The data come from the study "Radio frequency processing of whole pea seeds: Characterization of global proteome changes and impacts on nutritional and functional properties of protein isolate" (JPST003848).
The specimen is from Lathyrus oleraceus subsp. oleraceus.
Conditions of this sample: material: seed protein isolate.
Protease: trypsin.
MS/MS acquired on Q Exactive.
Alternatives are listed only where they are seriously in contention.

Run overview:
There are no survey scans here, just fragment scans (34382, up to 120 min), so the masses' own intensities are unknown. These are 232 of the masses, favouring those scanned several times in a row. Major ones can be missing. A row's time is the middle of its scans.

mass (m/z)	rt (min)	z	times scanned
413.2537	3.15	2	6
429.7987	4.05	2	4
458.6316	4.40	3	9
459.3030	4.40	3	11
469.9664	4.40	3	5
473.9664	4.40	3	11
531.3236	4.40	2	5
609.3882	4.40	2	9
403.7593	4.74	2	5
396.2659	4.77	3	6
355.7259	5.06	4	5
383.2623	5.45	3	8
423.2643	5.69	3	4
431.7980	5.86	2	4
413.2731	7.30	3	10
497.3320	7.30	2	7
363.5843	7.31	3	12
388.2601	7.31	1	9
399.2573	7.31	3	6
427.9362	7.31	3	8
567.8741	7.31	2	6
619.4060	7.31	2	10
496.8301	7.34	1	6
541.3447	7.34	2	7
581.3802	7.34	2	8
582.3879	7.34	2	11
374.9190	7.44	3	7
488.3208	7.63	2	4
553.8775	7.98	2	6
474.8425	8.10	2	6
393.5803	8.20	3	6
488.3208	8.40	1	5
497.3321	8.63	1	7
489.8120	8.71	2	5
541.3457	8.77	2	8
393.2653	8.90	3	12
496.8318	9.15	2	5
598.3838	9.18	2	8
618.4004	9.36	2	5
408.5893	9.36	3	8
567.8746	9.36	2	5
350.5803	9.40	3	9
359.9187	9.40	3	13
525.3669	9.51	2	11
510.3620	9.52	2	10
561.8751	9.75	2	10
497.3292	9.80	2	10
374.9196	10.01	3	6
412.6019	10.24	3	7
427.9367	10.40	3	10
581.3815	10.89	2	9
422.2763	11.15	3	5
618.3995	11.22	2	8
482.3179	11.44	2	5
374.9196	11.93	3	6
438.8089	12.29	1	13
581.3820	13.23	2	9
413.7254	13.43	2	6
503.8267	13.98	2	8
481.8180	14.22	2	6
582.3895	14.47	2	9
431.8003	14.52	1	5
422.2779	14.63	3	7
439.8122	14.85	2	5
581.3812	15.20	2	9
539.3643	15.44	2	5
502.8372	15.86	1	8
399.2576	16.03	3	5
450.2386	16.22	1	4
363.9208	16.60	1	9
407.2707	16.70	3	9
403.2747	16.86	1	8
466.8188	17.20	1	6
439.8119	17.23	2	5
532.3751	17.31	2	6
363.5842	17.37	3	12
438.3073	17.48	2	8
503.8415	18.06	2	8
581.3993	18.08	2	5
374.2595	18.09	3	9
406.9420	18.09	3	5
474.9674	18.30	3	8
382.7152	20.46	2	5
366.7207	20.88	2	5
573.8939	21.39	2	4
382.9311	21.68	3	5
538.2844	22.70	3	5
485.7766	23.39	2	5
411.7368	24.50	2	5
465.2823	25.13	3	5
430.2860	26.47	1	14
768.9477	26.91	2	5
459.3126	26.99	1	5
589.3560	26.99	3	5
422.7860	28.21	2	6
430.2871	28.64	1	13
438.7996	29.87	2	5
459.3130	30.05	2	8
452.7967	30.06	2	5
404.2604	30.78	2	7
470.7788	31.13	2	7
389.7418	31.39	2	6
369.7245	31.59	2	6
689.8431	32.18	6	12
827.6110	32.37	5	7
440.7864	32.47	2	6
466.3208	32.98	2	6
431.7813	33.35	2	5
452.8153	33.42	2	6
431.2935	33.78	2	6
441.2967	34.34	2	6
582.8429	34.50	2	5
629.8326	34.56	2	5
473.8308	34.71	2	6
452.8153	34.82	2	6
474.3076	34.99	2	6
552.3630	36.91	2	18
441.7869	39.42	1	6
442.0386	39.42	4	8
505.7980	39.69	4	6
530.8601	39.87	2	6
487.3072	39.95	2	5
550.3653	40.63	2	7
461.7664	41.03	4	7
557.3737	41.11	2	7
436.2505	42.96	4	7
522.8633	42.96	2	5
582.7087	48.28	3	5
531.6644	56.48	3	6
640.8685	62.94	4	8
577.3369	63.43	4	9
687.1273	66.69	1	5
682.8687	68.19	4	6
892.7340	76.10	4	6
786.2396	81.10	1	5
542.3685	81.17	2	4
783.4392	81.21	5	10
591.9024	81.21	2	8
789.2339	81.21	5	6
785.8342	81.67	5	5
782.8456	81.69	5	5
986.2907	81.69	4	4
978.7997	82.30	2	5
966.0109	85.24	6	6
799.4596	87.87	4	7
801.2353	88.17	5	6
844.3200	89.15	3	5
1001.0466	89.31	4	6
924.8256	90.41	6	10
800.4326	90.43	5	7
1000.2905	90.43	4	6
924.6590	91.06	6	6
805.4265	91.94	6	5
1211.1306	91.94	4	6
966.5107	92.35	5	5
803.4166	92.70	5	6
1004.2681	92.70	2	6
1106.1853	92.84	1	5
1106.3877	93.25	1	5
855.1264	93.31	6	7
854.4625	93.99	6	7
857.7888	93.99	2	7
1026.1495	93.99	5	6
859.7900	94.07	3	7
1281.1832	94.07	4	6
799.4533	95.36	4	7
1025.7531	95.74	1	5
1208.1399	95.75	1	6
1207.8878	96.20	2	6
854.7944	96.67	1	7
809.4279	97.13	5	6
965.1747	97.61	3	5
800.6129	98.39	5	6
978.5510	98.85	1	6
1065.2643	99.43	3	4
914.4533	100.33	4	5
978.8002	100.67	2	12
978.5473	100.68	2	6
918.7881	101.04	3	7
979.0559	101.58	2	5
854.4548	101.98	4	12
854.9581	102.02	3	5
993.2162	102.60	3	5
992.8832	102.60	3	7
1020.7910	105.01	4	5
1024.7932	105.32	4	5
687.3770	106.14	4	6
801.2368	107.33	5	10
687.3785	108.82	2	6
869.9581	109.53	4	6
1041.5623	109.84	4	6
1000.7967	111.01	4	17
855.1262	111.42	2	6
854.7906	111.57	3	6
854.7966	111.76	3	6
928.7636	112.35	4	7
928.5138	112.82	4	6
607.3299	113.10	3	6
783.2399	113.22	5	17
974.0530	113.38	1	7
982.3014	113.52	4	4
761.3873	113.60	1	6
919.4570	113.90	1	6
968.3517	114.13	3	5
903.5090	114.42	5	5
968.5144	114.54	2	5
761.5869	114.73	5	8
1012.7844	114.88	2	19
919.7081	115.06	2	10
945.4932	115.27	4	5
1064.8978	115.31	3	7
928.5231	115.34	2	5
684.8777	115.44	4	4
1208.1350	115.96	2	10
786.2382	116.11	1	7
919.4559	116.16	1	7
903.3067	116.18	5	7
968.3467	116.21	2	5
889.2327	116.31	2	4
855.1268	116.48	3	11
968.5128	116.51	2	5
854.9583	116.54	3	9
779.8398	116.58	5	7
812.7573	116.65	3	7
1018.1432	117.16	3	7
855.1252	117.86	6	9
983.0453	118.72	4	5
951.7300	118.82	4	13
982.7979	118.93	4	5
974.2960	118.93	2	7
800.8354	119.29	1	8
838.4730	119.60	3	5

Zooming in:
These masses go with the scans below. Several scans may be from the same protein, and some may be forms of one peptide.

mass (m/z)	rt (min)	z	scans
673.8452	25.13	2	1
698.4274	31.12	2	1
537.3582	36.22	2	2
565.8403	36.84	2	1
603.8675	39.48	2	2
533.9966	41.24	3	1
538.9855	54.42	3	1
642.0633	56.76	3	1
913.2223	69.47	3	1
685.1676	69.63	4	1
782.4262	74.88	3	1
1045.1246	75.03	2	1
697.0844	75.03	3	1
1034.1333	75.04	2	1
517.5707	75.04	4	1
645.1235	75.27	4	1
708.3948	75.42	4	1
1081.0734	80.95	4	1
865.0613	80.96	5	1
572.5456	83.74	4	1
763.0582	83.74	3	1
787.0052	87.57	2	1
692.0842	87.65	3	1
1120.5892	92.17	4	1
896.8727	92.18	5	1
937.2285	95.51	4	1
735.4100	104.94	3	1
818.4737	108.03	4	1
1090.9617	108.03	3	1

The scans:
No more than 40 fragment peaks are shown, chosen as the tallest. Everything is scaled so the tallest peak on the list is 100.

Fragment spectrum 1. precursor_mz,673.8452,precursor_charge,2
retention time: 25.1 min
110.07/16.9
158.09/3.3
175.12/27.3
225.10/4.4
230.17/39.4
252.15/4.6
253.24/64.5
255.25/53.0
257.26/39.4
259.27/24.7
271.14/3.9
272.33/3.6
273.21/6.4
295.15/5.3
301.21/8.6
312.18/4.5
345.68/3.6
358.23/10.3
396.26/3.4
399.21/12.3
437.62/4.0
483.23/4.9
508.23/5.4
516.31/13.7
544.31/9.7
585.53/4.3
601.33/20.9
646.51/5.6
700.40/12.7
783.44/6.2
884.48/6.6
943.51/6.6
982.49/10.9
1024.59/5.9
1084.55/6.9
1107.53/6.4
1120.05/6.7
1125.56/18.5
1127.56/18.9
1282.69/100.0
Candidate peptides:
1. (tmt)-AGWGVM(ox)TSHR, very high
From: phosphopyruvate hydratase (KIW84_031434, A0A9D4XT24)
Fragment annotation: 230.17: intact tag, 175.12: y1, 601.33: b4, 110.07: imm. H, 516.31: a3, 700.40: b5, 399.21: y3, 982.49: y9-64, 358.23: b2, 544.31: b3, 301.21: b1, 884.48: b7-64, 273.21: a1, 783.44: b6-64, 295.15: y2-17, 483.23: y4-17, 312.18: y2, 158.09: y1-17

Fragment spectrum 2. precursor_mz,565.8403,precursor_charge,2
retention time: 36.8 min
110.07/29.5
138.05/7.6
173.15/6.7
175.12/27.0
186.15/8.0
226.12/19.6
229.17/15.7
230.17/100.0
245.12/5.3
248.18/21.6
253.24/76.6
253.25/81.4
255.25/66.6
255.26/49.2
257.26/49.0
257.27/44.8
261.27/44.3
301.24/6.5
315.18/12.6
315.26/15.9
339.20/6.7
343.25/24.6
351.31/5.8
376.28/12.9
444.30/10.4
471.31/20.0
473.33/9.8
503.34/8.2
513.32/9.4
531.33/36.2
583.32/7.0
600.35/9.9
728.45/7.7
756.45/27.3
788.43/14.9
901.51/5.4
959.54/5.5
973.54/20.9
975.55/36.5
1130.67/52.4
Candidate peptides:
1. (tmt)-LTSPQLSR, very high
From: phosphomevalonate kinase (KIW84_052406, A0A9D4WS06)
Fragment annotation: 230.17: intact tag, 1130.67: p, 531.33: b3, 756.45: b5, 175.12: y1, 343.25: b1, 315.26: a1, 788.43: y7, 444.30: b2, 600.35: y5, 513.32: b3-18, 503.34: a3, 728.45: a5, 583.32: y5-17, 245.12: y2-17

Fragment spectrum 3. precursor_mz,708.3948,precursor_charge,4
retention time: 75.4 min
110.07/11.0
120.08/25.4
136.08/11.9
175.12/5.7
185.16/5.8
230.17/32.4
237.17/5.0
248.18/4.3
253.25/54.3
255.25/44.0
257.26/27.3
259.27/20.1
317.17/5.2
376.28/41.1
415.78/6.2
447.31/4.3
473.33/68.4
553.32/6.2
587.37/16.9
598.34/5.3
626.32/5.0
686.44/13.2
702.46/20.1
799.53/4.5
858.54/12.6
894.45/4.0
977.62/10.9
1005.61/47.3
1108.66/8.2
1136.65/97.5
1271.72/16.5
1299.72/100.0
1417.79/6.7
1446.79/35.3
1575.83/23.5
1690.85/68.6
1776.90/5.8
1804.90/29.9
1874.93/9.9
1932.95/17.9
Candidate peptides:
1. (tmt)-K(tmt)DGVFMYFEDNAGVIVNPK(tmt), very high
From: 60S ribosomal protein L23A (KIW84_031938, A0A9D4W3X7)
Fragment annotation: 1299.72: b7, 1136.65: b6, 1690.85: b10, 473.33: y2, 1005.61: b5, 376.28: y1, 1446.79: b8, 230.17: intact tag, 1804.90: b11, 120.08: imm. F, 1575.83: b9, 702.46: b2, 1932.95: b13, 587.37: y3, 1271.72: a7, 686.44: y4, 858.54: b4, 136.08: imm. Y, 977.62: a5, 1108.66: a6, 1776.90: a11, 237.17: y2^2, 799.53: y5, 894.45: b11-17^2

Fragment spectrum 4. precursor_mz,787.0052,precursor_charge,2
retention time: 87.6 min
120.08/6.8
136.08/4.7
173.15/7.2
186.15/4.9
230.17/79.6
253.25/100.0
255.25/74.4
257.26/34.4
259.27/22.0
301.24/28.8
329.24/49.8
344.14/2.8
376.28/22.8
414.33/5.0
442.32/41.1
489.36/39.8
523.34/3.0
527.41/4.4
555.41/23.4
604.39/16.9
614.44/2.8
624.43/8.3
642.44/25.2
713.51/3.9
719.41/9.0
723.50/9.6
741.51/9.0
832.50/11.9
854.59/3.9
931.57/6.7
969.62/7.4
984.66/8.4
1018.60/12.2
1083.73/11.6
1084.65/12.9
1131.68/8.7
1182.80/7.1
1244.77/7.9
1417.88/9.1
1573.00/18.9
Candidate peptides:
1. (tmt)-VLLSVLDDLK(tmt), very high
From: formate--tetrahydrofolate ligase (KIW84_066450, A0A9D4WI23)
Fragment annotation: 230.17: intact tag, 329.24: b1, 442.32: b2, 489.36: y2, 301.24: a1, 642.44: b4, 555.41: b3, 376.28: y1, 1573.00: p, 604.39: y3, 1084.65: b8, 1018.60: y7, 832.50: y5, 723.50: b5-18, 741.51: b5, 719.41: y4, 1131.68: y8, 624.43: b4-18, 1244.77: y9, 969.62: b7, 931.57: y6, 414.33: a2, 527.41: a3, 854.59: b6, 713.51: a5, 344.14: int(LDD), 614.44: a4

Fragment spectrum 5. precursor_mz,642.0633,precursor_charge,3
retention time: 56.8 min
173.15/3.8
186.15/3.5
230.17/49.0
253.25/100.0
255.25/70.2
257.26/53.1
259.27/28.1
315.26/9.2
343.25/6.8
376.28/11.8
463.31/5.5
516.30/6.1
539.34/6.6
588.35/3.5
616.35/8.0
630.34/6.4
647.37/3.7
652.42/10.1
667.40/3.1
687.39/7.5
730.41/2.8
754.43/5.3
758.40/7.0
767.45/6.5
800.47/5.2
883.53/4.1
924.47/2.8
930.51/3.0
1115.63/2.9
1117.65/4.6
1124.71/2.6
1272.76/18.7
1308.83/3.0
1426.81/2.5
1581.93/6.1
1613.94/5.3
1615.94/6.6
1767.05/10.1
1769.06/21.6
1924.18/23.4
Candidate peptides:
1. (tmt)-ISGEALK(tmt)DLYK(tmt), very high
From: phosphopyruvate hydratase (KIW84_031434, A0A9D4XT24)
Fragment annotation: 230.17: intact tag, 1924.18: p, 1272.76: b8, 376.28: y1, 652.42: y3, 315.26: a1, 616.35: b4, 687.39: b5, 343.25: b1, 539.34: y2, 767.45: y4, 1581.93: y10, 800.47: b6, 588.35: a4, 1308.83: y7, 1124.71: y5

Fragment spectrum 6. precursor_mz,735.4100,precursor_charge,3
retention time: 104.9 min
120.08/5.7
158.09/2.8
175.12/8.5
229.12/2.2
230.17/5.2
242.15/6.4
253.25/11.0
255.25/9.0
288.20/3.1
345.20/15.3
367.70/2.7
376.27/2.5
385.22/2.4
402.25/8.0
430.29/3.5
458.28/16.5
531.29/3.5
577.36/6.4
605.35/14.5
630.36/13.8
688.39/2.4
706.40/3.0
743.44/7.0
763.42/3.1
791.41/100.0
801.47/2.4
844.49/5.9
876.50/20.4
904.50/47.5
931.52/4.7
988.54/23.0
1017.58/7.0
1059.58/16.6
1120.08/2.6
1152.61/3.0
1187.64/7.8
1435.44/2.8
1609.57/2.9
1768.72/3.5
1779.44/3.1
Candidate peptides:
1. (tmt)-DLFEGILQAGSTIVENLR, very high
From: Acetyl-coenzyme-A carboxylase (KIW84_053972, A0A9D4WWK3)
Fragment annotation: 791.41: b5, 904.50: b6, 988.54: y9, 876.50: a6, 1059.58: y10, 458.28: b2, 345.20: b1, 605.35: b3, 630.36: y5, 175.12: y1, 402.25: y3, 1187.64: y11, 1017.58: b7, 743.44: y6, 577.36: a3, 242.15: int(LQ), 844.49: y7, 120.08: imm. F, 230.17: intact tag, 931.52: y8, 531.29: y4, 430.29: a2, 288.20: y2, 763.42: a5, 158.09: y1-17, 385.22: y3-17, 229.12: int(VE)

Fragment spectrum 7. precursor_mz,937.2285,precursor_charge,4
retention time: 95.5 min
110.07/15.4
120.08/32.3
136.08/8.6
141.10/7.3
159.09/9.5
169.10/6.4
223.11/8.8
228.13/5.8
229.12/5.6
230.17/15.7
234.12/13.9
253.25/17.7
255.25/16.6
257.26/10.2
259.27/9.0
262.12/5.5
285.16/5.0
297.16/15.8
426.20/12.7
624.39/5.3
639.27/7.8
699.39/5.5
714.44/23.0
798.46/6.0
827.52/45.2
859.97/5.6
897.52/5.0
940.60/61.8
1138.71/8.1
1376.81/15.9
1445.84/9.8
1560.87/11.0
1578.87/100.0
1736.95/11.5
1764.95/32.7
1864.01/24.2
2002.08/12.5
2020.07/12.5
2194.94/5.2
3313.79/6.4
Candidate peptides:
1. (tmt)-LNSLGLLPTHTSDWVSSLAPAQEVEYSGGGLNFG, high
From: ER membrane protein complex subunit 4 (KIW84_060696, A0A9D5A1A3)
Fragment annotation: 1578.87: b13, 940.60: b7, 827.52: b6, 1764.95: b14, 120.08: imm. F, 1864.01: b15, 714.44: b5, 1376.81: b11, 297.16: int(PAQ), 230.17: intact tag, 110.07: imm. H, 234.12: int(NF-28), 426.20: int(PAQE), 2020.07: b17-18, 1736.95: a14, 1560.87: b13-18, 1445.84: b12-18, 159.09: imm. W, 223.11: y2, 136.08: imm. Y, 1138.71: b9, 639.27: int(PTHTSD), 141.10: int(AP-28), 169.10: int(AP), 228.13: int(LN), 229.12: int(EV), 262.12: int(NF), 285.16: int(GLN)

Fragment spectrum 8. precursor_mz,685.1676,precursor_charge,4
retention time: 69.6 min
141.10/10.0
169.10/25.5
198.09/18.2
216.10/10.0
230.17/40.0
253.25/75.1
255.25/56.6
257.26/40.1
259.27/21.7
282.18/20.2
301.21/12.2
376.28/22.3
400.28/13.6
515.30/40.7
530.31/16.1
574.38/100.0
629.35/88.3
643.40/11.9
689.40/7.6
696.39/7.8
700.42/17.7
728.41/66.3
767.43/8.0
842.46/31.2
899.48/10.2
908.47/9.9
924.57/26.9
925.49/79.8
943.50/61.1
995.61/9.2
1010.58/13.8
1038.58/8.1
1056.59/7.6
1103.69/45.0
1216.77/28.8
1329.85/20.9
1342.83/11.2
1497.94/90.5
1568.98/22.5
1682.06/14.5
Candidate peptides:
1. (tmt)-AVDNVNTIIAPALIGK(tmt)DPTK(tmt), very high
From: phosphopyruvate hydratase (KIW84_031434, A0A9D4XT24)
Fragment annotation: 574.38: y3, 1497.94: y10, 629.35: b4, 925.49: b7-18, 728.41: b5, 943.50: b7, 1103.69: y6, 515.30: b3, 230.17: intact tag, 842.46: b6, 1216.77: y7, 169.10: int(AP), 1568.98: y11, 376.28: y1, 1329.85: y8, 282.18: int(IAP), 198.09: int(NT-18), 700.42: a5, 530.31: int(GK(tmt)D), 1682.06: y12, 400.28: b2, 301.21: b1, 643.40: int(IGK(tmt)D), 141.10: int(AP-28), 216.10: int(NT), 1038.58: b8-18, 1056.59: b8, 689.40: y4

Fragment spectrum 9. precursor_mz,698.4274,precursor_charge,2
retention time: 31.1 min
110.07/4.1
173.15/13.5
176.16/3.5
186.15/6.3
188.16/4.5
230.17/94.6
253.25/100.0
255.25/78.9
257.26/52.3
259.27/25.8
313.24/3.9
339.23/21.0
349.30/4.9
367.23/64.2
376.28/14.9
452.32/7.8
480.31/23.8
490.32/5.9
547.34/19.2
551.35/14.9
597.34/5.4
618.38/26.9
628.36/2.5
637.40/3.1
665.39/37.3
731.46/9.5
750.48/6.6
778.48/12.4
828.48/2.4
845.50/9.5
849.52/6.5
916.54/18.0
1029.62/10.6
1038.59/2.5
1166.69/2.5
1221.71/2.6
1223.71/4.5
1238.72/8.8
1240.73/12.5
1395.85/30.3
Candidate peptides:
1. (tmt)-HIANIAGNK(tmt), moderate
2. (tmt)-HIANLAGNK(tmt), very low
I/L variants: identical fragment masses.
From: phosphopyruvate hydratase (KIW84_031434, A0A9D4XT24)
Fragment annotation, assuming the first: 230.17: intact tag, 367.23: b1, 665.39: b4, 1395.85: p, 618.38: y4, 480.31: b2, 339.23: a1, 547.34: y3, 916.54: y7, 376.28: y1, 551.35: b3, 778.48: b5, 1029.62: y8, 845.50: y6, 731.46: y5, 452.32: a2, 750.48: a5, 849.52: b6, 490.32: y2, 110.07: imm. H, 637.40: a4, 828.48: y6-17

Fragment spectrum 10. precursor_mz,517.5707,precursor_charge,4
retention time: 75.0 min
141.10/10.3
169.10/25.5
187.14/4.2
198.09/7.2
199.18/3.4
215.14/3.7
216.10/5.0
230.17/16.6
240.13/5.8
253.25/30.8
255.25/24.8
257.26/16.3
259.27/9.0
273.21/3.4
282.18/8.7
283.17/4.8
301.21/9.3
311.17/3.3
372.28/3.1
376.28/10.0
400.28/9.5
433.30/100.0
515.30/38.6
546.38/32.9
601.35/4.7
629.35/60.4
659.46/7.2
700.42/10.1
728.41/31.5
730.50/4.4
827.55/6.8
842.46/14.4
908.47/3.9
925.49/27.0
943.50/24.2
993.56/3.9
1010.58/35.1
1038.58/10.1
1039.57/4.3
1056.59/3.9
Compared with scan 8, the neutral mass is about 670.39 Da lighter. Recurring here: scan 8's b2, b3, b4, b5, b6, b7, b8 and y1. Shifted by that mass: that scan's y6 to 433.30 (y2 here), y7 to 546.38 (y3 here), y8 to 659.46 (y4 here), y10 to 827.55 (y6 here).
Candidate peptides:
1. (tmt)-AVDNVNTIIAPALIGK(tmt), very high
From: phosphopyruvate hydratase (KIW84_031434, A0A9D4XT24)
Fragment annotation: 433.30: y2, 629.35: b4, 515.30: b3, 546.38: y3, 728.41: b5, 925.49: b7-18, 169.10: int(AP), 943.50: b7, 230.17: intact tag, 842.46: b6, 141.10: int(AP-28), 700.42: a5, 1038.58: b8-18, 376.28: y1, 400.28: b2, 301.21: b1, 282.18: int(IAP), 659.46: y4, 198.09: int(NT-18), 827.55: y6, 240.13: int(APA), 216.10: int(NT), 601.35: a4, 730.50: y5, 1039.57: b8-17, 187.14: int(TI-28), 1056.59: b8, 215.14: int(TI), 273.21: a1, 372.28: a2

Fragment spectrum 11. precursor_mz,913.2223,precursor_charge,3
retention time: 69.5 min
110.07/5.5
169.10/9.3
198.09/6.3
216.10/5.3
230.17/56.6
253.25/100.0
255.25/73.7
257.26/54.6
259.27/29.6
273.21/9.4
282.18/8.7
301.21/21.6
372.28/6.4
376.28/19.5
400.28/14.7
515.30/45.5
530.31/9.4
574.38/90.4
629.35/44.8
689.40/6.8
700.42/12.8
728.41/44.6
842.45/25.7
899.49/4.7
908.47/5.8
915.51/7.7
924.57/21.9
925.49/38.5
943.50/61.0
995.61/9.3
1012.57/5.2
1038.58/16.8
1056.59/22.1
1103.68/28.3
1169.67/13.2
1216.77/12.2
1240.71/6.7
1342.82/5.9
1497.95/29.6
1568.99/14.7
The same neutral mass as scan 8, in a different charge state and at about the same time. Recurring here: that scan's b8, y1, y3, y4, y6, y7, y10 and y11.
Candidate peptides:
1. (tmt)-AVDNVNTIIAPALIGK(tmt)DPTK(tmt), very high
From: phosphopyruvate hydratase (KIW84_031434, A0A9D4XT24)
Fragment annotation: 574.38: y3, 943.50: b7, 230.17: intact tag, 515.30: b3, 629.35: b4, 728.41: b5, 925.49: b7-18, 1497.95: y10, 1103.68: y6, 842.45: b6, 1056.59: b8, 301.21: b1, 376.28: y1, 1038.58: b8-18, 1568.99: y11, 400.28: b2, 1169.67: b9, 700.42: a5, 1216.77: y7, 273.21: a1, 530.31: int(GK(tmt)D), 169.10: int(AP), 282.18: int(IAP), 915.51: a7, 689.40: y4, 1240.71: b10, 372.28: a2, 198.09: int(NT-18), 216.10: int(NT)

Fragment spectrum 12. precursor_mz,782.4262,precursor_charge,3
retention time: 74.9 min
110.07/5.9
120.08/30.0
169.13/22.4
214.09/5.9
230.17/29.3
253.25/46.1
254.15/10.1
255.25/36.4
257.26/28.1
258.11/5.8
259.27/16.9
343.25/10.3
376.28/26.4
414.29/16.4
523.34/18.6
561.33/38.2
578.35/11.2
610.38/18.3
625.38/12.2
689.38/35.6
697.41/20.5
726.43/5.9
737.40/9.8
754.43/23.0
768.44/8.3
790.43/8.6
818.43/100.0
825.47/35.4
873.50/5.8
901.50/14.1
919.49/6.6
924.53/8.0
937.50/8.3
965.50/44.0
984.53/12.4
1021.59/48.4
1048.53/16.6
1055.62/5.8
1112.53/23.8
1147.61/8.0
Candidate peptides:
1. (tmt)-LAM(ox)QEFM(ox)VLPVGASSFK(tmt), very high
From: phosphopyruvate hydratase (KIW84_031434, A0A9D4XT24)
Fragment annotation: 818.43: b5, 1021.59: y8, 965.50: b6, 561.33: b3, 689.38: b4, 825.47: y6, 120.08: imm. F, 230.17: intact tag, 376.28: y1, 1112.53: b7, 754.43: b5-64, 697.41: y4, 523.34: y2, 610.38: y3, 1048.53: b7-64, 414.29: b2, 901.50: b6-64, 625.38: b4-64, 343.25: b1, 254.15: int(PVG), 790.43: a5, 768.44: y5, 937.50: a6, 1147.61: b8-64, 924.53: y7, 258.11: int(QE)

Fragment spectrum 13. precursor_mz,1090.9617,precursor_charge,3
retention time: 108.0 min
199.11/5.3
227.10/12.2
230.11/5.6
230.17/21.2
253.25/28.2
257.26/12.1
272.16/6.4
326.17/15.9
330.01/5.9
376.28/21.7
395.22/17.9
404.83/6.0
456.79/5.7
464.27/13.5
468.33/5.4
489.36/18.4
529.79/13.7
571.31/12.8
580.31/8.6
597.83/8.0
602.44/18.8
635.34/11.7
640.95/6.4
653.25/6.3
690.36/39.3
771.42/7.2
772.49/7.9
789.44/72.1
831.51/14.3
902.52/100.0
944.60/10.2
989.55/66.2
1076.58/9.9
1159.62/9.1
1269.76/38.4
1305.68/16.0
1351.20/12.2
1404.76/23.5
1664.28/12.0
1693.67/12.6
Candidate peptides:
1. (tmt)-FSPEVISSTQVAATAVALPEVINDILK(tmt), very high
From: phosphomevalonate kinase (KIW84_052406, A0A9D4WS06)
Fragment annotation: 902.52: b6, 789.44: b5, 989.55: b7, 690.36: b4, 1269.76: y9, 1404.76: b11, 376.28: y1, 230.17: intact tag, 602.44: y3, 489.36: y2, 1305.68: b10, 326.17: int(PEV), 831.51: y5, 464.27: b2, 227.10: int(PE), 944.60: y6, 1076.58: b8, 1159.62: b9-18, 771.42: b5-18, 272.16: int(TAV), 230.11: int(TQ), 199.11: int(PE-28)

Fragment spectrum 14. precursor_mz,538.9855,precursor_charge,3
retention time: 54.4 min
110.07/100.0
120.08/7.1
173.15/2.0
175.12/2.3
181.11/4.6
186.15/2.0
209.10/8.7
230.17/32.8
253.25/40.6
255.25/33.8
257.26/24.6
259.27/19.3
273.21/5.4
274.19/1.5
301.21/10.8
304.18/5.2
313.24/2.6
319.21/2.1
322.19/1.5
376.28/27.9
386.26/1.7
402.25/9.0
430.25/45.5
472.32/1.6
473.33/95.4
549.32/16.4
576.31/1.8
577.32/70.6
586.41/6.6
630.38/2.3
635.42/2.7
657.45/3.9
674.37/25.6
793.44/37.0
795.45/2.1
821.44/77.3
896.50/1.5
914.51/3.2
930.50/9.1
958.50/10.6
Candidate peptides:
1. (tmt)-AEFPFHAIPK(tmt), very high
From: Acyl-coenzyme A oxidase 4 (KIW84_034160, A0A9D4Y398)
Fragment annotation: 110.07: imm. H, 473.33: y2, 821.44: b5, 577.32: b3, 430.25: b2, 793.44: a5, 230.17: intact tag, 376.28: y1, 674.37: b4, 549.32: a3, 301.21: b1, 958.50: b6, 930.50: a6, 402.25: a2, 209.10: int(HA), 120.08: imm. F, 586.41: y3, 273.21: a1, 181.11: int(HA-28), 657.45: y4, 322.19: int(HAI)

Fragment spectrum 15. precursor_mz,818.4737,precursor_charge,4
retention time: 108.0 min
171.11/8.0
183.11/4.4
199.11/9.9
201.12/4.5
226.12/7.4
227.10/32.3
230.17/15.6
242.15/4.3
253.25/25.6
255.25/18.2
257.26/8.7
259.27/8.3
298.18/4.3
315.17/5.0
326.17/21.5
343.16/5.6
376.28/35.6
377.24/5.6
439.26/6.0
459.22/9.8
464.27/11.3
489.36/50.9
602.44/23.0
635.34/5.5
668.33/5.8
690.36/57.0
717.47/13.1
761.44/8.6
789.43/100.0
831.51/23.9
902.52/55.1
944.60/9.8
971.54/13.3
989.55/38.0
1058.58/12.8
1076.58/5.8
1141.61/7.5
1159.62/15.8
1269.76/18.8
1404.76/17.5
The same neutral mass as scan 13, in a different charge state and at about the same time. The peaks in common include scan 13's b8, b11, y1, y2, y3, y5, y6 and y9.
Candidate peptides:
1. (tmt)-FSPEVISSTQVAATAVALPEVINDILK(tmt), very high
From: phosphomevalonate kinase (KIW84_052406, A0A9D4WS06)
Fragment annotation: 789.43: b5, 690.36: b4, 902.52: b6, 489.36: y2, 989.55: b7, 376.28: y1, 227.10: int(PE), 831.51: y5, 602.44: y3, 326.17: int(PEV), 1269.76: y9, 1404.76: b11, 1159.62: b9-18, 230.17: intact tag, 971.54: b7-18, 717.47: y4, 1058.58: b8-18, 464.27: b2, 199.11: int(PE-28), 944.60: y6, 761.44: a5, 171.11: int(VA), 439.26: int(PEVI), 668.33: int(PEVIND), 1076.58: b8, 377.24: b1, 343.16: int(IND), 315.17: int(AATA), 201.12: int(IS), 183.11: int(IS-18), 242.15: int(VAA)

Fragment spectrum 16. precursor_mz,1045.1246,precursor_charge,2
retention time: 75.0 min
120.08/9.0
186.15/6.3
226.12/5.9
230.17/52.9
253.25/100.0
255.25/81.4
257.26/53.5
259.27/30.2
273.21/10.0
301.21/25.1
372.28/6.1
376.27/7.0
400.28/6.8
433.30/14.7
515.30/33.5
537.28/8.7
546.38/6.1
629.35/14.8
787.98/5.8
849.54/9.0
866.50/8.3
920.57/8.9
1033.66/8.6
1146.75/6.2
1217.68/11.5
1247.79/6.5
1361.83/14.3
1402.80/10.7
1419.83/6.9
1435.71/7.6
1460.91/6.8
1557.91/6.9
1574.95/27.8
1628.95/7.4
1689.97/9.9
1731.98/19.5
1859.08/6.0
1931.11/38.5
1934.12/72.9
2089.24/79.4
Candidate peptides: unassigned

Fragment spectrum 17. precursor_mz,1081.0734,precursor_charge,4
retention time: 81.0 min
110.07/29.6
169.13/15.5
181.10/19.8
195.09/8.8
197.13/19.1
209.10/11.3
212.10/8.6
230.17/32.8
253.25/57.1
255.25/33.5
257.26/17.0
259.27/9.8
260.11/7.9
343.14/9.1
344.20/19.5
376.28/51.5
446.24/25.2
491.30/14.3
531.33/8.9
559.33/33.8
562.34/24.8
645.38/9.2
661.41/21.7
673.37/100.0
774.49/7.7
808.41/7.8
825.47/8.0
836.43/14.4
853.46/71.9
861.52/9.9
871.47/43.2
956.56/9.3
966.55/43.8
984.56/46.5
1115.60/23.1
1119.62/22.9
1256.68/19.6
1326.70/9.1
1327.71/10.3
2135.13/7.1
Candidate peptides:
1. (tmt)-DTINPTLMQTLEGTPVFVHAGPFANIAHGNSSIVADK(tmt), high
From: formate--tetrahydrofolate ligase (KIW84_066450, A0A9D4WI23)
Fragment annotation: 673.37: b4, 853.46: b6-18, 376.28: y1, 984.56: b7, 966.55: b7-18, 871.47: b6, 559.33: b3, 230.17: intact tag, 110.07: imm. H, 446.24: b2, 562.34: y3, 1115.60: b8, 1119.62: y9, 661.41: y4, 1256.68: y10, 344.20: int(PVF), 197.13: int(PV), 169.13: int(PV-28), 491.30: y2, 209.10: int(HA), 1327.71: y11, 861.52: y6, 956.56: a7, 645.38: a4, 531.33: a3, 195.09: int(HG), 212.10: int(NP), 260.11: int(MQ), 774.49: y5, 2135.13: y19

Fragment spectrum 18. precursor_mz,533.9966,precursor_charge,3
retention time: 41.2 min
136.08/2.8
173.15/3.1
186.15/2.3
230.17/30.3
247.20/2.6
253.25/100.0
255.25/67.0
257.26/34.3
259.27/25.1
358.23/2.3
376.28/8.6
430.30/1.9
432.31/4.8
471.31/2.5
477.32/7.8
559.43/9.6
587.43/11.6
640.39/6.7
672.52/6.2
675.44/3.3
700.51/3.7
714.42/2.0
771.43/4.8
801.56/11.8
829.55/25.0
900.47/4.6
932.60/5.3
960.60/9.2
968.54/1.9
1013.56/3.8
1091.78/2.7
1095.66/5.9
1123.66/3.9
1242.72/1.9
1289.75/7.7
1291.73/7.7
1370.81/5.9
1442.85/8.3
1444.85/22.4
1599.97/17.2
Candidate peptides:
1. (tmt)-K(tmt)IEMYTK(tmt), very high
From: formate--tetrahydrofolate ligase (KIW84_066450, A0A9D4WI23)
Fragment annotation: 230.17: intact tag, 829.55: b3, 1599.97: p, 801.56: a3, 587.43: b1, 559.43: a1, 960.60: b4, 376.28: y1, 477.32: y2, 640.39: y3, 672.52: a2, 1095.66: a5, 932.60: a4, 771.43: y4, 900.47: y5, 1123.66: b5, 1013.56: y6, 700.51: b2, 136.08: imm. Y

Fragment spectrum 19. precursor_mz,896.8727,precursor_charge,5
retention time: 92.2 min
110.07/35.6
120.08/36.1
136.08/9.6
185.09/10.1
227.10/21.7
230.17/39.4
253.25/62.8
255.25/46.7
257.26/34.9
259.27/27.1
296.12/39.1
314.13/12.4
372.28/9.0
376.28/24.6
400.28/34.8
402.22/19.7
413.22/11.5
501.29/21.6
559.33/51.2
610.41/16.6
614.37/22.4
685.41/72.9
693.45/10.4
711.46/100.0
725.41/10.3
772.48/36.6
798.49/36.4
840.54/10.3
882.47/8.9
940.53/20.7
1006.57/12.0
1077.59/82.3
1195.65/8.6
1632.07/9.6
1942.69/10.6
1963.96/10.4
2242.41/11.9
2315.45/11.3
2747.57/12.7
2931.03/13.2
Candidate peptides:
1. [+229.1629]-GLPLTPESLATLPPFASISFNTDDANEGNC[+45.9877]K[+229.1629]PEVAK[+229.1629] selected as M+3, low
2. [+229.1629]-GLPLTPESLATLPPFASISFN[+0.9840]TDDANEGNC[+45.9877]K[+229.1629]PEVAK[+229.1629] selected as M+2, very low
Either deamidation, or the instrument picked a heavier isotope.
From: phosphomevalonate kinase (KIW84_052406, A0A9D4WS06), if the peptide is right
Fragment annotation, assuming the first: 711.46: b5, 230.17: intact tag, 296.12: int(PES-18), 772.48: y5, 120.08: imm. F, 400.28: b2, 376.28: y1, 610.41: b4, 314.13: int(PES), 1006.57: b8-18, 413.22: int(PPFA), 693.45: b5-18, 725.41: y9^2, 372.28: a2, 882.47: y12^2

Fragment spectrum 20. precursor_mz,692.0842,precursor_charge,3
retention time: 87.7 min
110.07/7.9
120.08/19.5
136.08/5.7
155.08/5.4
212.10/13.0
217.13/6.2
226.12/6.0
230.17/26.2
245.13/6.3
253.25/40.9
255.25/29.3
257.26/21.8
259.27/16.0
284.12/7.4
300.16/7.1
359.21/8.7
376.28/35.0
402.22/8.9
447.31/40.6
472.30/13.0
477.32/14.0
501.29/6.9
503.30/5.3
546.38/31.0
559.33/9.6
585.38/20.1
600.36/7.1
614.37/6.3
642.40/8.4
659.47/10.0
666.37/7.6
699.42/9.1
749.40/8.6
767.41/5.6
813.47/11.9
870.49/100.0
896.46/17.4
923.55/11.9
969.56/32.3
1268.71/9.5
Candidate peptides:
1. (tmt)-ELLGGNGVLADFLVAK(tmt), very high
From: Acyl-coenzyme A oxidase 4 (KIW84_034160, A0A9D4Y398)
Fragment annotation: 870.49: b7, 447.31: y2, 376.28: y1, 969.56: b8, 546.38: y3, 230.17: intact tag, 585.38: b3, 120.08: imm. F, 472.30: b2, 813.47: b6, 659.47: y4, 1268.71: b11, 699.42: b5, 359.21: b1, 642.40: b4, 300.16: int(LAD)

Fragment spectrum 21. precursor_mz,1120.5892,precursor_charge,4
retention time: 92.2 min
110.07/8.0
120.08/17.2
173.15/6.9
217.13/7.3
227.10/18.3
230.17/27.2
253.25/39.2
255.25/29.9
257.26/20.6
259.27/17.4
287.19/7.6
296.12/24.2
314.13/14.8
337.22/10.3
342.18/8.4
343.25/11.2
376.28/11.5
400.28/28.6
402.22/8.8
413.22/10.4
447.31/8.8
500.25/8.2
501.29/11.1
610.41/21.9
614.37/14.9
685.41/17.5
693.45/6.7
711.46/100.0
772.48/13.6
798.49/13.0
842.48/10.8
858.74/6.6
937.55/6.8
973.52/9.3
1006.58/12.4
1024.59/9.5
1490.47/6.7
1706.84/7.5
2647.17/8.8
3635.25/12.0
Candidate peptides:
1. [+229.1629]-GLPLTPESLATLPPFASISFNTDDANEGNC[+45.9877]K[+229.1629]PEVAK[+229.1629] selected as M+2, moderate
2. [+229.1629]-GLPLTPESLATLPPFASISFN[+0.9840]TDDANEGNC[+45.9877]K[+229.1629]PEVAK[+229.1629] selected as M+1, very low
3. [+229.1629]-GLPLTPESLATLPPFASISFNTDDAN[+0.9840]EGNC[+45.9877]K[+229.1629]PEVAK[+229.1629] selected as M+1, very low
Either deamidation, or the instrument picked a heavier isotope.
From: phosphomevalonate kinase (KIW84_052406, A0A9D4WS06)
Fragment annotation, assuming the first: 711.46: b5, 400.28: b2, 230.17: intact tag, 296.12: int(PES-18), 610.41: b4, 120.08: imm. F, 314.13: int(PES), 772.48: y5, 1006.58: b8-18, 376.28: y1, 413.22: int(PPFA), 1024.59: b8, 447.31: y2, 342.18: int(PPF), 500.25: int(PPFAS), 287.19: b1, 937.55: b7, 693.45: b5-18

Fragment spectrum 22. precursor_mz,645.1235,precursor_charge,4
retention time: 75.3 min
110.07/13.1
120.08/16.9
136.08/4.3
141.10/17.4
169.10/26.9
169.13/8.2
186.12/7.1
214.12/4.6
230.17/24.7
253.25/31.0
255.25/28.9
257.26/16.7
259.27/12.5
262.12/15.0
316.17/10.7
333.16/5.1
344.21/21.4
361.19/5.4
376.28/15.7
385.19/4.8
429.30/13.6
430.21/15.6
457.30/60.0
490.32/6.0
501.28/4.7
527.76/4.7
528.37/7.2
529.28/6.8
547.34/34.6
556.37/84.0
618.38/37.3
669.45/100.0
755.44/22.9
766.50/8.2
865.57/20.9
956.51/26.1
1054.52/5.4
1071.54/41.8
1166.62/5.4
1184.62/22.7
Candidate peptides:
1. (tmt)-NLVLPVPAFNVIN(deam)GGSHAGNK(tmt), high
From: phosphopyruvate hydratase (KIW84_031434, A0A9D4XT24)
Fragment annotation: 669.45: b4, 556.37: b3, 457.30: b2, 1071.54: y9, 618.38: y4, 547.34: y3, 169.10: int(PA), 956.51: y8, 230.17: intact tag, 755.44: y5, 1184.62: y10, 344.21: b1, 865.57: b6, 141.10: int(PA-28), 120.08: imm. F, 376.28: y1, 430.21: int(PAFN), 262.12: int(FN), 429.30: a2, 110.07: imm. H, 316.17: int(PAF), 766.50: b5, 528.37: a3, 186.12: int(NV-28), 529.28: int(PAFNV), 490.32: y2, 1054.52: y9-17, 1166.62: y10-18, 361.19: int(FNV), 333.16: int(AFN), 527.76: y9-17^2, 214.12: int(NV)

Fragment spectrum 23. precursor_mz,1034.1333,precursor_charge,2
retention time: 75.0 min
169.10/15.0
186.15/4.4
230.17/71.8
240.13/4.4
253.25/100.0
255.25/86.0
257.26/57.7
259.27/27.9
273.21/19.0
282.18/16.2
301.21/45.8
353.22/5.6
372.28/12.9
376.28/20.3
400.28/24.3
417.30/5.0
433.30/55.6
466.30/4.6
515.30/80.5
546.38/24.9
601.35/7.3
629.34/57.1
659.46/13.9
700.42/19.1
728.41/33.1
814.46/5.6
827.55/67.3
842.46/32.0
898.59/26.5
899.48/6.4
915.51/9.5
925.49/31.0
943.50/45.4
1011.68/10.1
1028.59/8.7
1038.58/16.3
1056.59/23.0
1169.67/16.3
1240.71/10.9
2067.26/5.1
Same neutral mass as scan 10, at another charge and at about the same time. Recurring here: that scan's b6, b7, b8, y1, y2, y3, y4 and y6.
Candidate peptides:
1. (tmt)-AVDNVNTIIAPALIGK(tmt), very high
From: phosphopyruvate hydratase (KIW84_031434, A0A9D4XT24)
Fragment annotation: 515.30: b3, 230.17: intact tag, 827.55: y6, 629.34: b4, 433.30: y2, 301.21: b1, 943.50: b7, 728.41: b5, 842.46: b6, 925.49: b7-18, 898.59: y7, 546.38: y3, 400.28: b2, 1056.59: b8, 376.28: y1, 700.42: a5, 273.21: a1, 1038.58: b8-18, 1169.67: b9, 282.18: int(IAP), 169.10: int(AP), 659.46: y4, 372.28: a2, 1240.71: b10, 1011.68: y8, 915.51: a7, 1028.59: a8, 601.35: a4, 353.22: int(IAPA), 814.46: a6, 2067.26: p, 240.13: int(APA)

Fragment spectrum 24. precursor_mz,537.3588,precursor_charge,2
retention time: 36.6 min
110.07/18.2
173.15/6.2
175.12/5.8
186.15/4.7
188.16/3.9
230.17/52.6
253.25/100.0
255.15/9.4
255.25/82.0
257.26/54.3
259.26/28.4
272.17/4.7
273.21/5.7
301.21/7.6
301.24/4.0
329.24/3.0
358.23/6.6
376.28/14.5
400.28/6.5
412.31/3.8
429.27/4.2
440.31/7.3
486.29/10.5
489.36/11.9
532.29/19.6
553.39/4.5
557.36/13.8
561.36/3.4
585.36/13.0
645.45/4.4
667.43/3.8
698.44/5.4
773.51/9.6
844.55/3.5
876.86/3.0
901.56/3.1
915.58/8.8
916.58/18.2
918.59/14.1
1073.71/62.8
Candidate peptides:
1. (tmt)-AGAGVLK(tmt), high
From: phosphopyruvate hydratase (KIW84_031434, A0A9D4XT24)
Fragment annotation: 1073.71: p, 230.17: intact tag, 376.28: y1, 557.36: a5, 585.36: b5, 489.36: y2, 486.29: b4, 773.51: y6, 301.21: b1, 358.23: b2, 273.21: a1, 698.44: b6, 645.45: y4, 429.27: b3

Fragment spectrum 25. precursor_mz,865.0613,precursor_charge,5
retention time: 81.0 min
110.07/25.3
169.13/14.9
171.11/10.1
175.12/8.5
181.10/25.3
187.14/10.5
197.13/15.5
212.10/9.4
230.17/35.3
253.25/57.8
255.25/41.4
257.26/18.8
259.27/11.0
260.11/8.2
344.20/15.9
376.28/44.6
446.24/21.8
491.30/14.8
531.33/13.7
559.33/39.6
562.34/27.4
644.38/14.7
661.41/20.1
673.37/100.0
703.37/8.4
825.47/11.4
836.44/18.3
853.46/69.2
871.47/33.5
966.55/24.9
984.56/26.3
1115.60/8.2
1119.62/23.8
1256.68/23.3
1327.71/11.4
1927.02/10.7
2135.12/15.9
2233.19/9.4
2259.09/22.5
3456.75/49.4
Same neutral mass as scan 17, at another charge and at about the same time. Shared peaks include that scan's y1, y2, y3, y4, y9, y10, y11 and y19.
Candidate peptides:
1. (tmt)-DTINPTLMQTLEGTPVFVHAGPFANIAHGNSSIVADK(tmt), high
From: formate--tetrahydrofolate ligase (KIW84_066450, A0A9D4WI23)
Fragment annotation: 673.37: b4, 853.46: b6-18, 376.28: y1, 559.33: b3, 230.17: intact tag, 871.47: b6, 562.34: y3, 984.56: b7, 110.07: imm. H, 966.55: b7-18, 1119.62: y9, 1256.68: y10, 446.24: b2, 661.41: y4, 344.20: int(PVF), 2135.12: y19, 197.13: int(PV), 169.13: int(PV-28), 491.30: y2, 644.38: y4-17, 531.33: a3, 1327.71: y11, 1927.02: y17, 171.11: int(VA), 212.10: int(NP), 260.11: int(MQ), 1115.60: b8

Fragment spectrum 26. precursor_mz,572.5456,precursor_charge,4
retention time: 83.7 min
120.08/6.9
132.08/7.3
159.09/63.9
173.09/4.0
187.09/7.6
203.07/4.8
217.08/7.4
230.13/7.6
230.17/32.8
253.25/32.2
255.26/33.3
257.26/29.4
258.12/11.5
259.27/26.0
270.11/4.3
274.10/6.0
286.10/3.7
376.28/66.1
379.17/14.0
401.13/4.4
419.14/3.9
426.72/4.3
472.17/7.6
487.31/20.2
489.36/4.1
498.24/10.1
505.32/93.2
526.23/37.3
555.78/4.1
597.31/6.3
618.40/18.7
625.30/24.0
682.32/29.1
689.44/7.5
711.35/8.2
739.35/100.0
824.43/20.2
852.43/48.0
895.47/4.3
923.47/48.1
Candidate peptides:
1. [+229.1629]-C[+45.9877]FVGGLAWATDSDALEK[+229.1629], high
From: RRM domain-containing protein (KIW84_074274, A0A9D5A092)
Fragment annotation: 739.35: b5, 505.32: y2, 376.28: y1, 159.09: imm. W, 923.47: b7, 852.43: b6, 526.23: b2, 230.17: intact tag, 682.32: b4, 625.30: b3, 824.43: a6, 487.31: y2-18, 618.40: y3, 379.17: b1, 258.12: int(AW), 498.24: a2, 711.35: a5, 230.13: int(AW-28), 689.44: y4, 217.08: int(TD), 120.08: imm. F, 597.31: a3, 274.10: int(SDA), 203.07: int(DS), 895.47: a7, 173.09: int(AT), 419.14: int(TDSD)

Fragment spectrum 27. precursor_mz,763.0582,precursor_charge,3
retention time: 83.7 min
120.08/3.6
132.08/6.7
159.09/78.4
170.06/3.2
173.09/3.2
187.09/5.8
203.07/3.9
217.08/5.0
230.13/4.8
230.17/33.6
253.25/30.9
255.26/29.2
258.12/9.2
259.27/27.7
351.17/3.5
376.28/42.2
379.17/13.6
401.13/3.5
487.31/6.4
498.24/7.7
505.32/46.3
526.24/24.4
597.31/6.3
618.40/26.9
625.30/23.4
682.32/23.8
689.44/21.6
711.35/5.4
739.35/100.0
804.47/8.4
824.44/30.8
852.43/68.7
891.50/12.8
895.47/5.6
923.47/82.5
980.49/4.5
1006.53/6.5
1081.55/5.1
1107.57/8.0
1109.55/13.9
Same neutral mass as scan 26, in a different charge state and at about the same time. Recurring here: that scan's b4, b5, b6, b7, y1, y2, y3 and y4.
Candidate peptides:
1. [+229.1629]-C[+45.9877]FVGGLAWATDSDALEK[+229.1629], high
From: RRM domain-containing protein (KIW84_074274, A0A9D5A092)
Fragment annotation: 739.35: b5, 923.47: b7, 159.09: imm. W, 852.43: b6, 505.32: y2, 376.28: y1, 230.17: intact tag, 824.44: a6, 618.40: y3, 526.24: b2, 682.32: b4, 625.30: b3, 689.44: y4, 1109.55: b8, 379.17: b1, 891.50: y6, 258.12: int(AW), 804.47: y5, 1107.57: y8, 498.24: a2, 1006.53: y7, 487.31: y2-18, 597.31: a3, 895.47: a7, 711.35: a5, 1081.55: a8, 217.08: int(TD), 230.13: int(AW-28), 203.07: int(DS), 120.08: imm. F, 351.17: a1, 173.09: int(AT)

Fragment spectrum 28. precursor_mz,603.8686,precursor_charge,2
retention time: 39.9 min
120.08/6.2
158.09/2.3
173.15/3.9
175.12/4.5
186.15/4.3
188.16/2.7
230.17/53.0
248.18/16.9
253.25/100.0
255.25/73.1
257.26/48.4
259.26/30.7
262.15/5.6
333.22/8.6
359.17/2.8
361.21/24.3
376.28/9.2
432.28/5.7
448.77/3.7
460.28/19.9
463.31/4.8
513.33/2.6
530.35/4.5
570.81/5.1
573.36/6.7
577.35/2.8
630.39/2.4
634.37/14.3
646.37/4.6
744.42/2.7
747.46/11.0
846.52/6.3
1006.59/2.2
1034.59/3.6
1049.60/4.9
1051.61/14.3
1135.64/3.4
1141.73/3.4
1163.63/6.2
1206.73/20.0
Candidate peptides:
1. (tmt)-MVIGNSK(tmt), very high
From: formate--tetrahydrofolate ligase (KIW84_066450, A0A9D4WI23)
Fragment annotation: 230.17: intact tag, 361.21: b1, 1206.73: p, 460.28: b2, 634.37: y4, 747.46: y5, 376.28: y1, 333.22: a1, 573.36: b3, 846.52: y6, 432.28: a2, 463.31: y2, 577.35: y3, 744.42: b5, 630.39: b4

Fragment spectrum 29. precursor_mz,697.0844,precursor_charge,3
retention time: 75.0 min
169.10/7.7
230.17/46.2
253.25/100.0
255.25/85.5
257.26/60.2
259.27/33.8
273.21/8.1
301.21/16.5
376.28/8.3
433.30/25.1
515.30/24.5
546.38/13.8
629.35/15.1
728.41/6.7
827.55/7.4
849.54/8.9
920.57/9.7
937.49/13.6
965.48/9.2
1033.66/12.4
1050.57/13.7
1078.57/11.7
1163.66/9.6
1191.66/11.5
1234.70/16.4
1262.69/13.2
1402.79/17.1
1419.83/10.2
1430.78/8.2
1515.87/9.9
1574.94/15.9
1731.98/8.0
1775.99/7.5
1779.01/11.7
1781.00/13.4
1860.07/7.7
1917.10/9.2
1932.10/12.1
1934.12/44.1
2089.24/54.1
Candidate peptides: no confident match

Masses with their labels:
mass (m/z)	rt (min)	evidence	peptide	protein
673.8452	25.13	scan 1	(tmt)-AGWGVM(ox)TSHR	phosphopyruvate hydratase (A0A9D4XT24)
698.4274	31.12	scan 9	(tmt)-HIANIAGNK(tmt) (I or L uncertain)	phosphopyruvate hydratase (A0A9D4XT24)
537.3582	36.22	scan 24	(tmt)-AGAGVLK(tmt)	phosphopyruvate hydratase (A0A9D4XT24)
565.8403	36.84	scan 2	(tmt)-LTSPQLSR	phosphomevalonate kinase (A0A9D4WS06)
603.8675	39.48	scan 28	(tmt)-MVIGNSK(tmt)	formate--tetrahydrofolate ligase (A0A9D4WI23)
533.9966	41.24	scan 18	(tmt)-K(tmt)IEMYTK(tmt)	formate--tetrahydrofolate ligase (A0A9D4WI23)
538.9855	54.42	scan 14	(tmt)-AEFPFHAIPK(tmt)	Acyl-coenzyme A oxidase 4 (A0A9D4Y398)
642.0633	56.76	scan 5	(tmt)-ISGEALK(tmt)DLYK(tmt)	phosphopyruvate hydratase (A0A9D4XT24)
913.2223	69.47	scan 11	(tmt)-AVDNVNTIIAPALIGK(tmt)DPTK(tmt)	phosphopyruvate hydratase (A0A9D4XT24)
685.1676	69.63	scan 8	(tmt)-AVDNVNTIIAPALIGK(tmt)DPTK(tmt)	phosphopyruvate hydratase (A0A9D4XT24)
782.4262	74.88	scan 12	(tmt)-LAM(ox)QEFM(ox)VLPVGASSFK(tmt)	phosphopyruvate hydratase (A0A9D4XT24)
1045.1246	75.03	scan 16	unlabelled	-
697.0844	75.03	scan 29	unlabelled	-
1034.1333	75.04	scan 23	(tmt)-AVDNVNTIIAPALIGK(tmt)	phosphopyruvate hydratase (A0A9D4XT24)
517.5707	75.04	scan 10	(tmt)-AVDNVNTIIAPALIGK(tmt)	phosphopyruvate hydratase (A0A9D4XT24)
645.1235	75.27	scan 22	(tmt)-NLVLPVPAFNVIN(deam)GGSHAGNK(tmt)	phosphopyruvate hydratase (A0A9D4XT24)
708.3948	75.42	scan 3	(tmt)-K(tmt)DGVFMYFEDNAGVIVNPK(tmt)	60S ribosomal protein L23A (A0A9D4W3X7)
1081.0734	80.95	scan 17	(tmt)-DTINPTLMQTLEGTPVFVHAGPFANIAHGNSSIVADK(tmt)	formate--tetrahydrofolate ligase (A0A9D4WI23)
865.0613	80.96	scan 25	(tmt)-DTINPTLMQTLEGTPVFVHAGPFANIAHGNSSIVADK(tmt)	formate--tetrahydrofolate ligase (A0A9D4WI23)
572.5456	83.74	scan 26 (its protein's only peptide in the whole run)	[+229.1629]-C[+45.9877]FVGGLAWATDSDALEK[+229.1629]	RRM domain-containing protein (A0A9D5A092) (rests on one peptide)
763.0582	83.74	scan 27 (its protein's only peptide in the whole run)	[+229.1629]-C[+45.9877]FVGGLAWATDSDALEK[+229.1629]	RRM domain-containing protein (A0A9D5A092) (rests on one peptide)
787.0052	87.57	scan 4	(tmt)-VLLSVLDDLK(tmt)	formate--tetrahydrofolate ligase (A0A9D4WI23)
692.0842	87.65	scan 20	(tmt)-ELLGGNGVLADFLVAK(tmt)	Acyl-coenzyme A oxidase 4 (A0A9D4Y398)
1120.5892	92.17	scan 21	[+229.1629]-GLPLTPESLATLPPFASISFNTDDANEGNC[+45.9877]K[+229.1629]PEVAK[+229.1629] selected as M+2 (uncertain)	phosphomevalonate kinase (A0A9D4WS06)
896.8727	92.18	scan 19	[+229.1629]-GLPLTPESLATLPPFASISFNTDDANEGNC[+45.9877]K[+229.1629]PEVAK[+229.1629] selected as M+3 (only a guess)	phosphomevalonate kinase (A0A9D4WS06), if the peptide is right
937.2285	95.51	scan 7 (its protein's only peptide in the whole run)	(tmt)-LNSLGLLPTHTSDWVSSLAPAQEVEYSGGGLNFG	ER membrane protein complex subunit 4 (A0A9D5A1A3) (rests on one peptide)
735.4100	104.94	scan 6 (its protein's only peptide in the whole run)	(tmt)-DLFEGILQAGSTIVENLR	Acetyl-coenzyme-A carboxylase (A0A9D4WWK3) (rests on one peptide)
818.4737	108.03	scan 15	(tmt)-FSPEVISSTQVAATAVALPEVINDILK(tmt)	phosphomevalonate kinase (A0A9D4WS06)
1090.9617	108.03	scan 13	(tmt)-FSPEVISSTQVAATAVALPEVINDILK(tmt)	phosphomevalonate kinase (A0A9D4WS06)

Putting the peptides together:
- Scans 1, 5, 8, 9, 10, 11, 12, 22, 23 and 24: 8 peptides of phosphopyruvate hydratase (KIW84_031434, A0A9D4XT24). These scans cover residues 66-85, 126-132, 138-184, 278-288 and 372-381 of its 444 residues.
- Scans 2, 13, 15 and 21: 3 peptides of phosphomevalonate kinase (KIW84_052406, A0A9D4WS06). These scans cover residues 60-67, 145-180 and 258-284 of its 507 residues. Scan 19 may belong here too.
- Scans 4, 17, 18, 25 and 28: 4 peptides of formate--tetrahydrofolate ligase (KIW84_066450, A0A9D4WI23). These scans cover residues 114-123, 349-355, 377-413 and 608-614 of its 695 residues.
- Scans 14 and 20: 2 peptides of Acyl-coenzyme A oxidase 4 (KIW84_034160, A0A9D4Y398). These scans cover residues 81-90 and 377-392 of its 433 residues.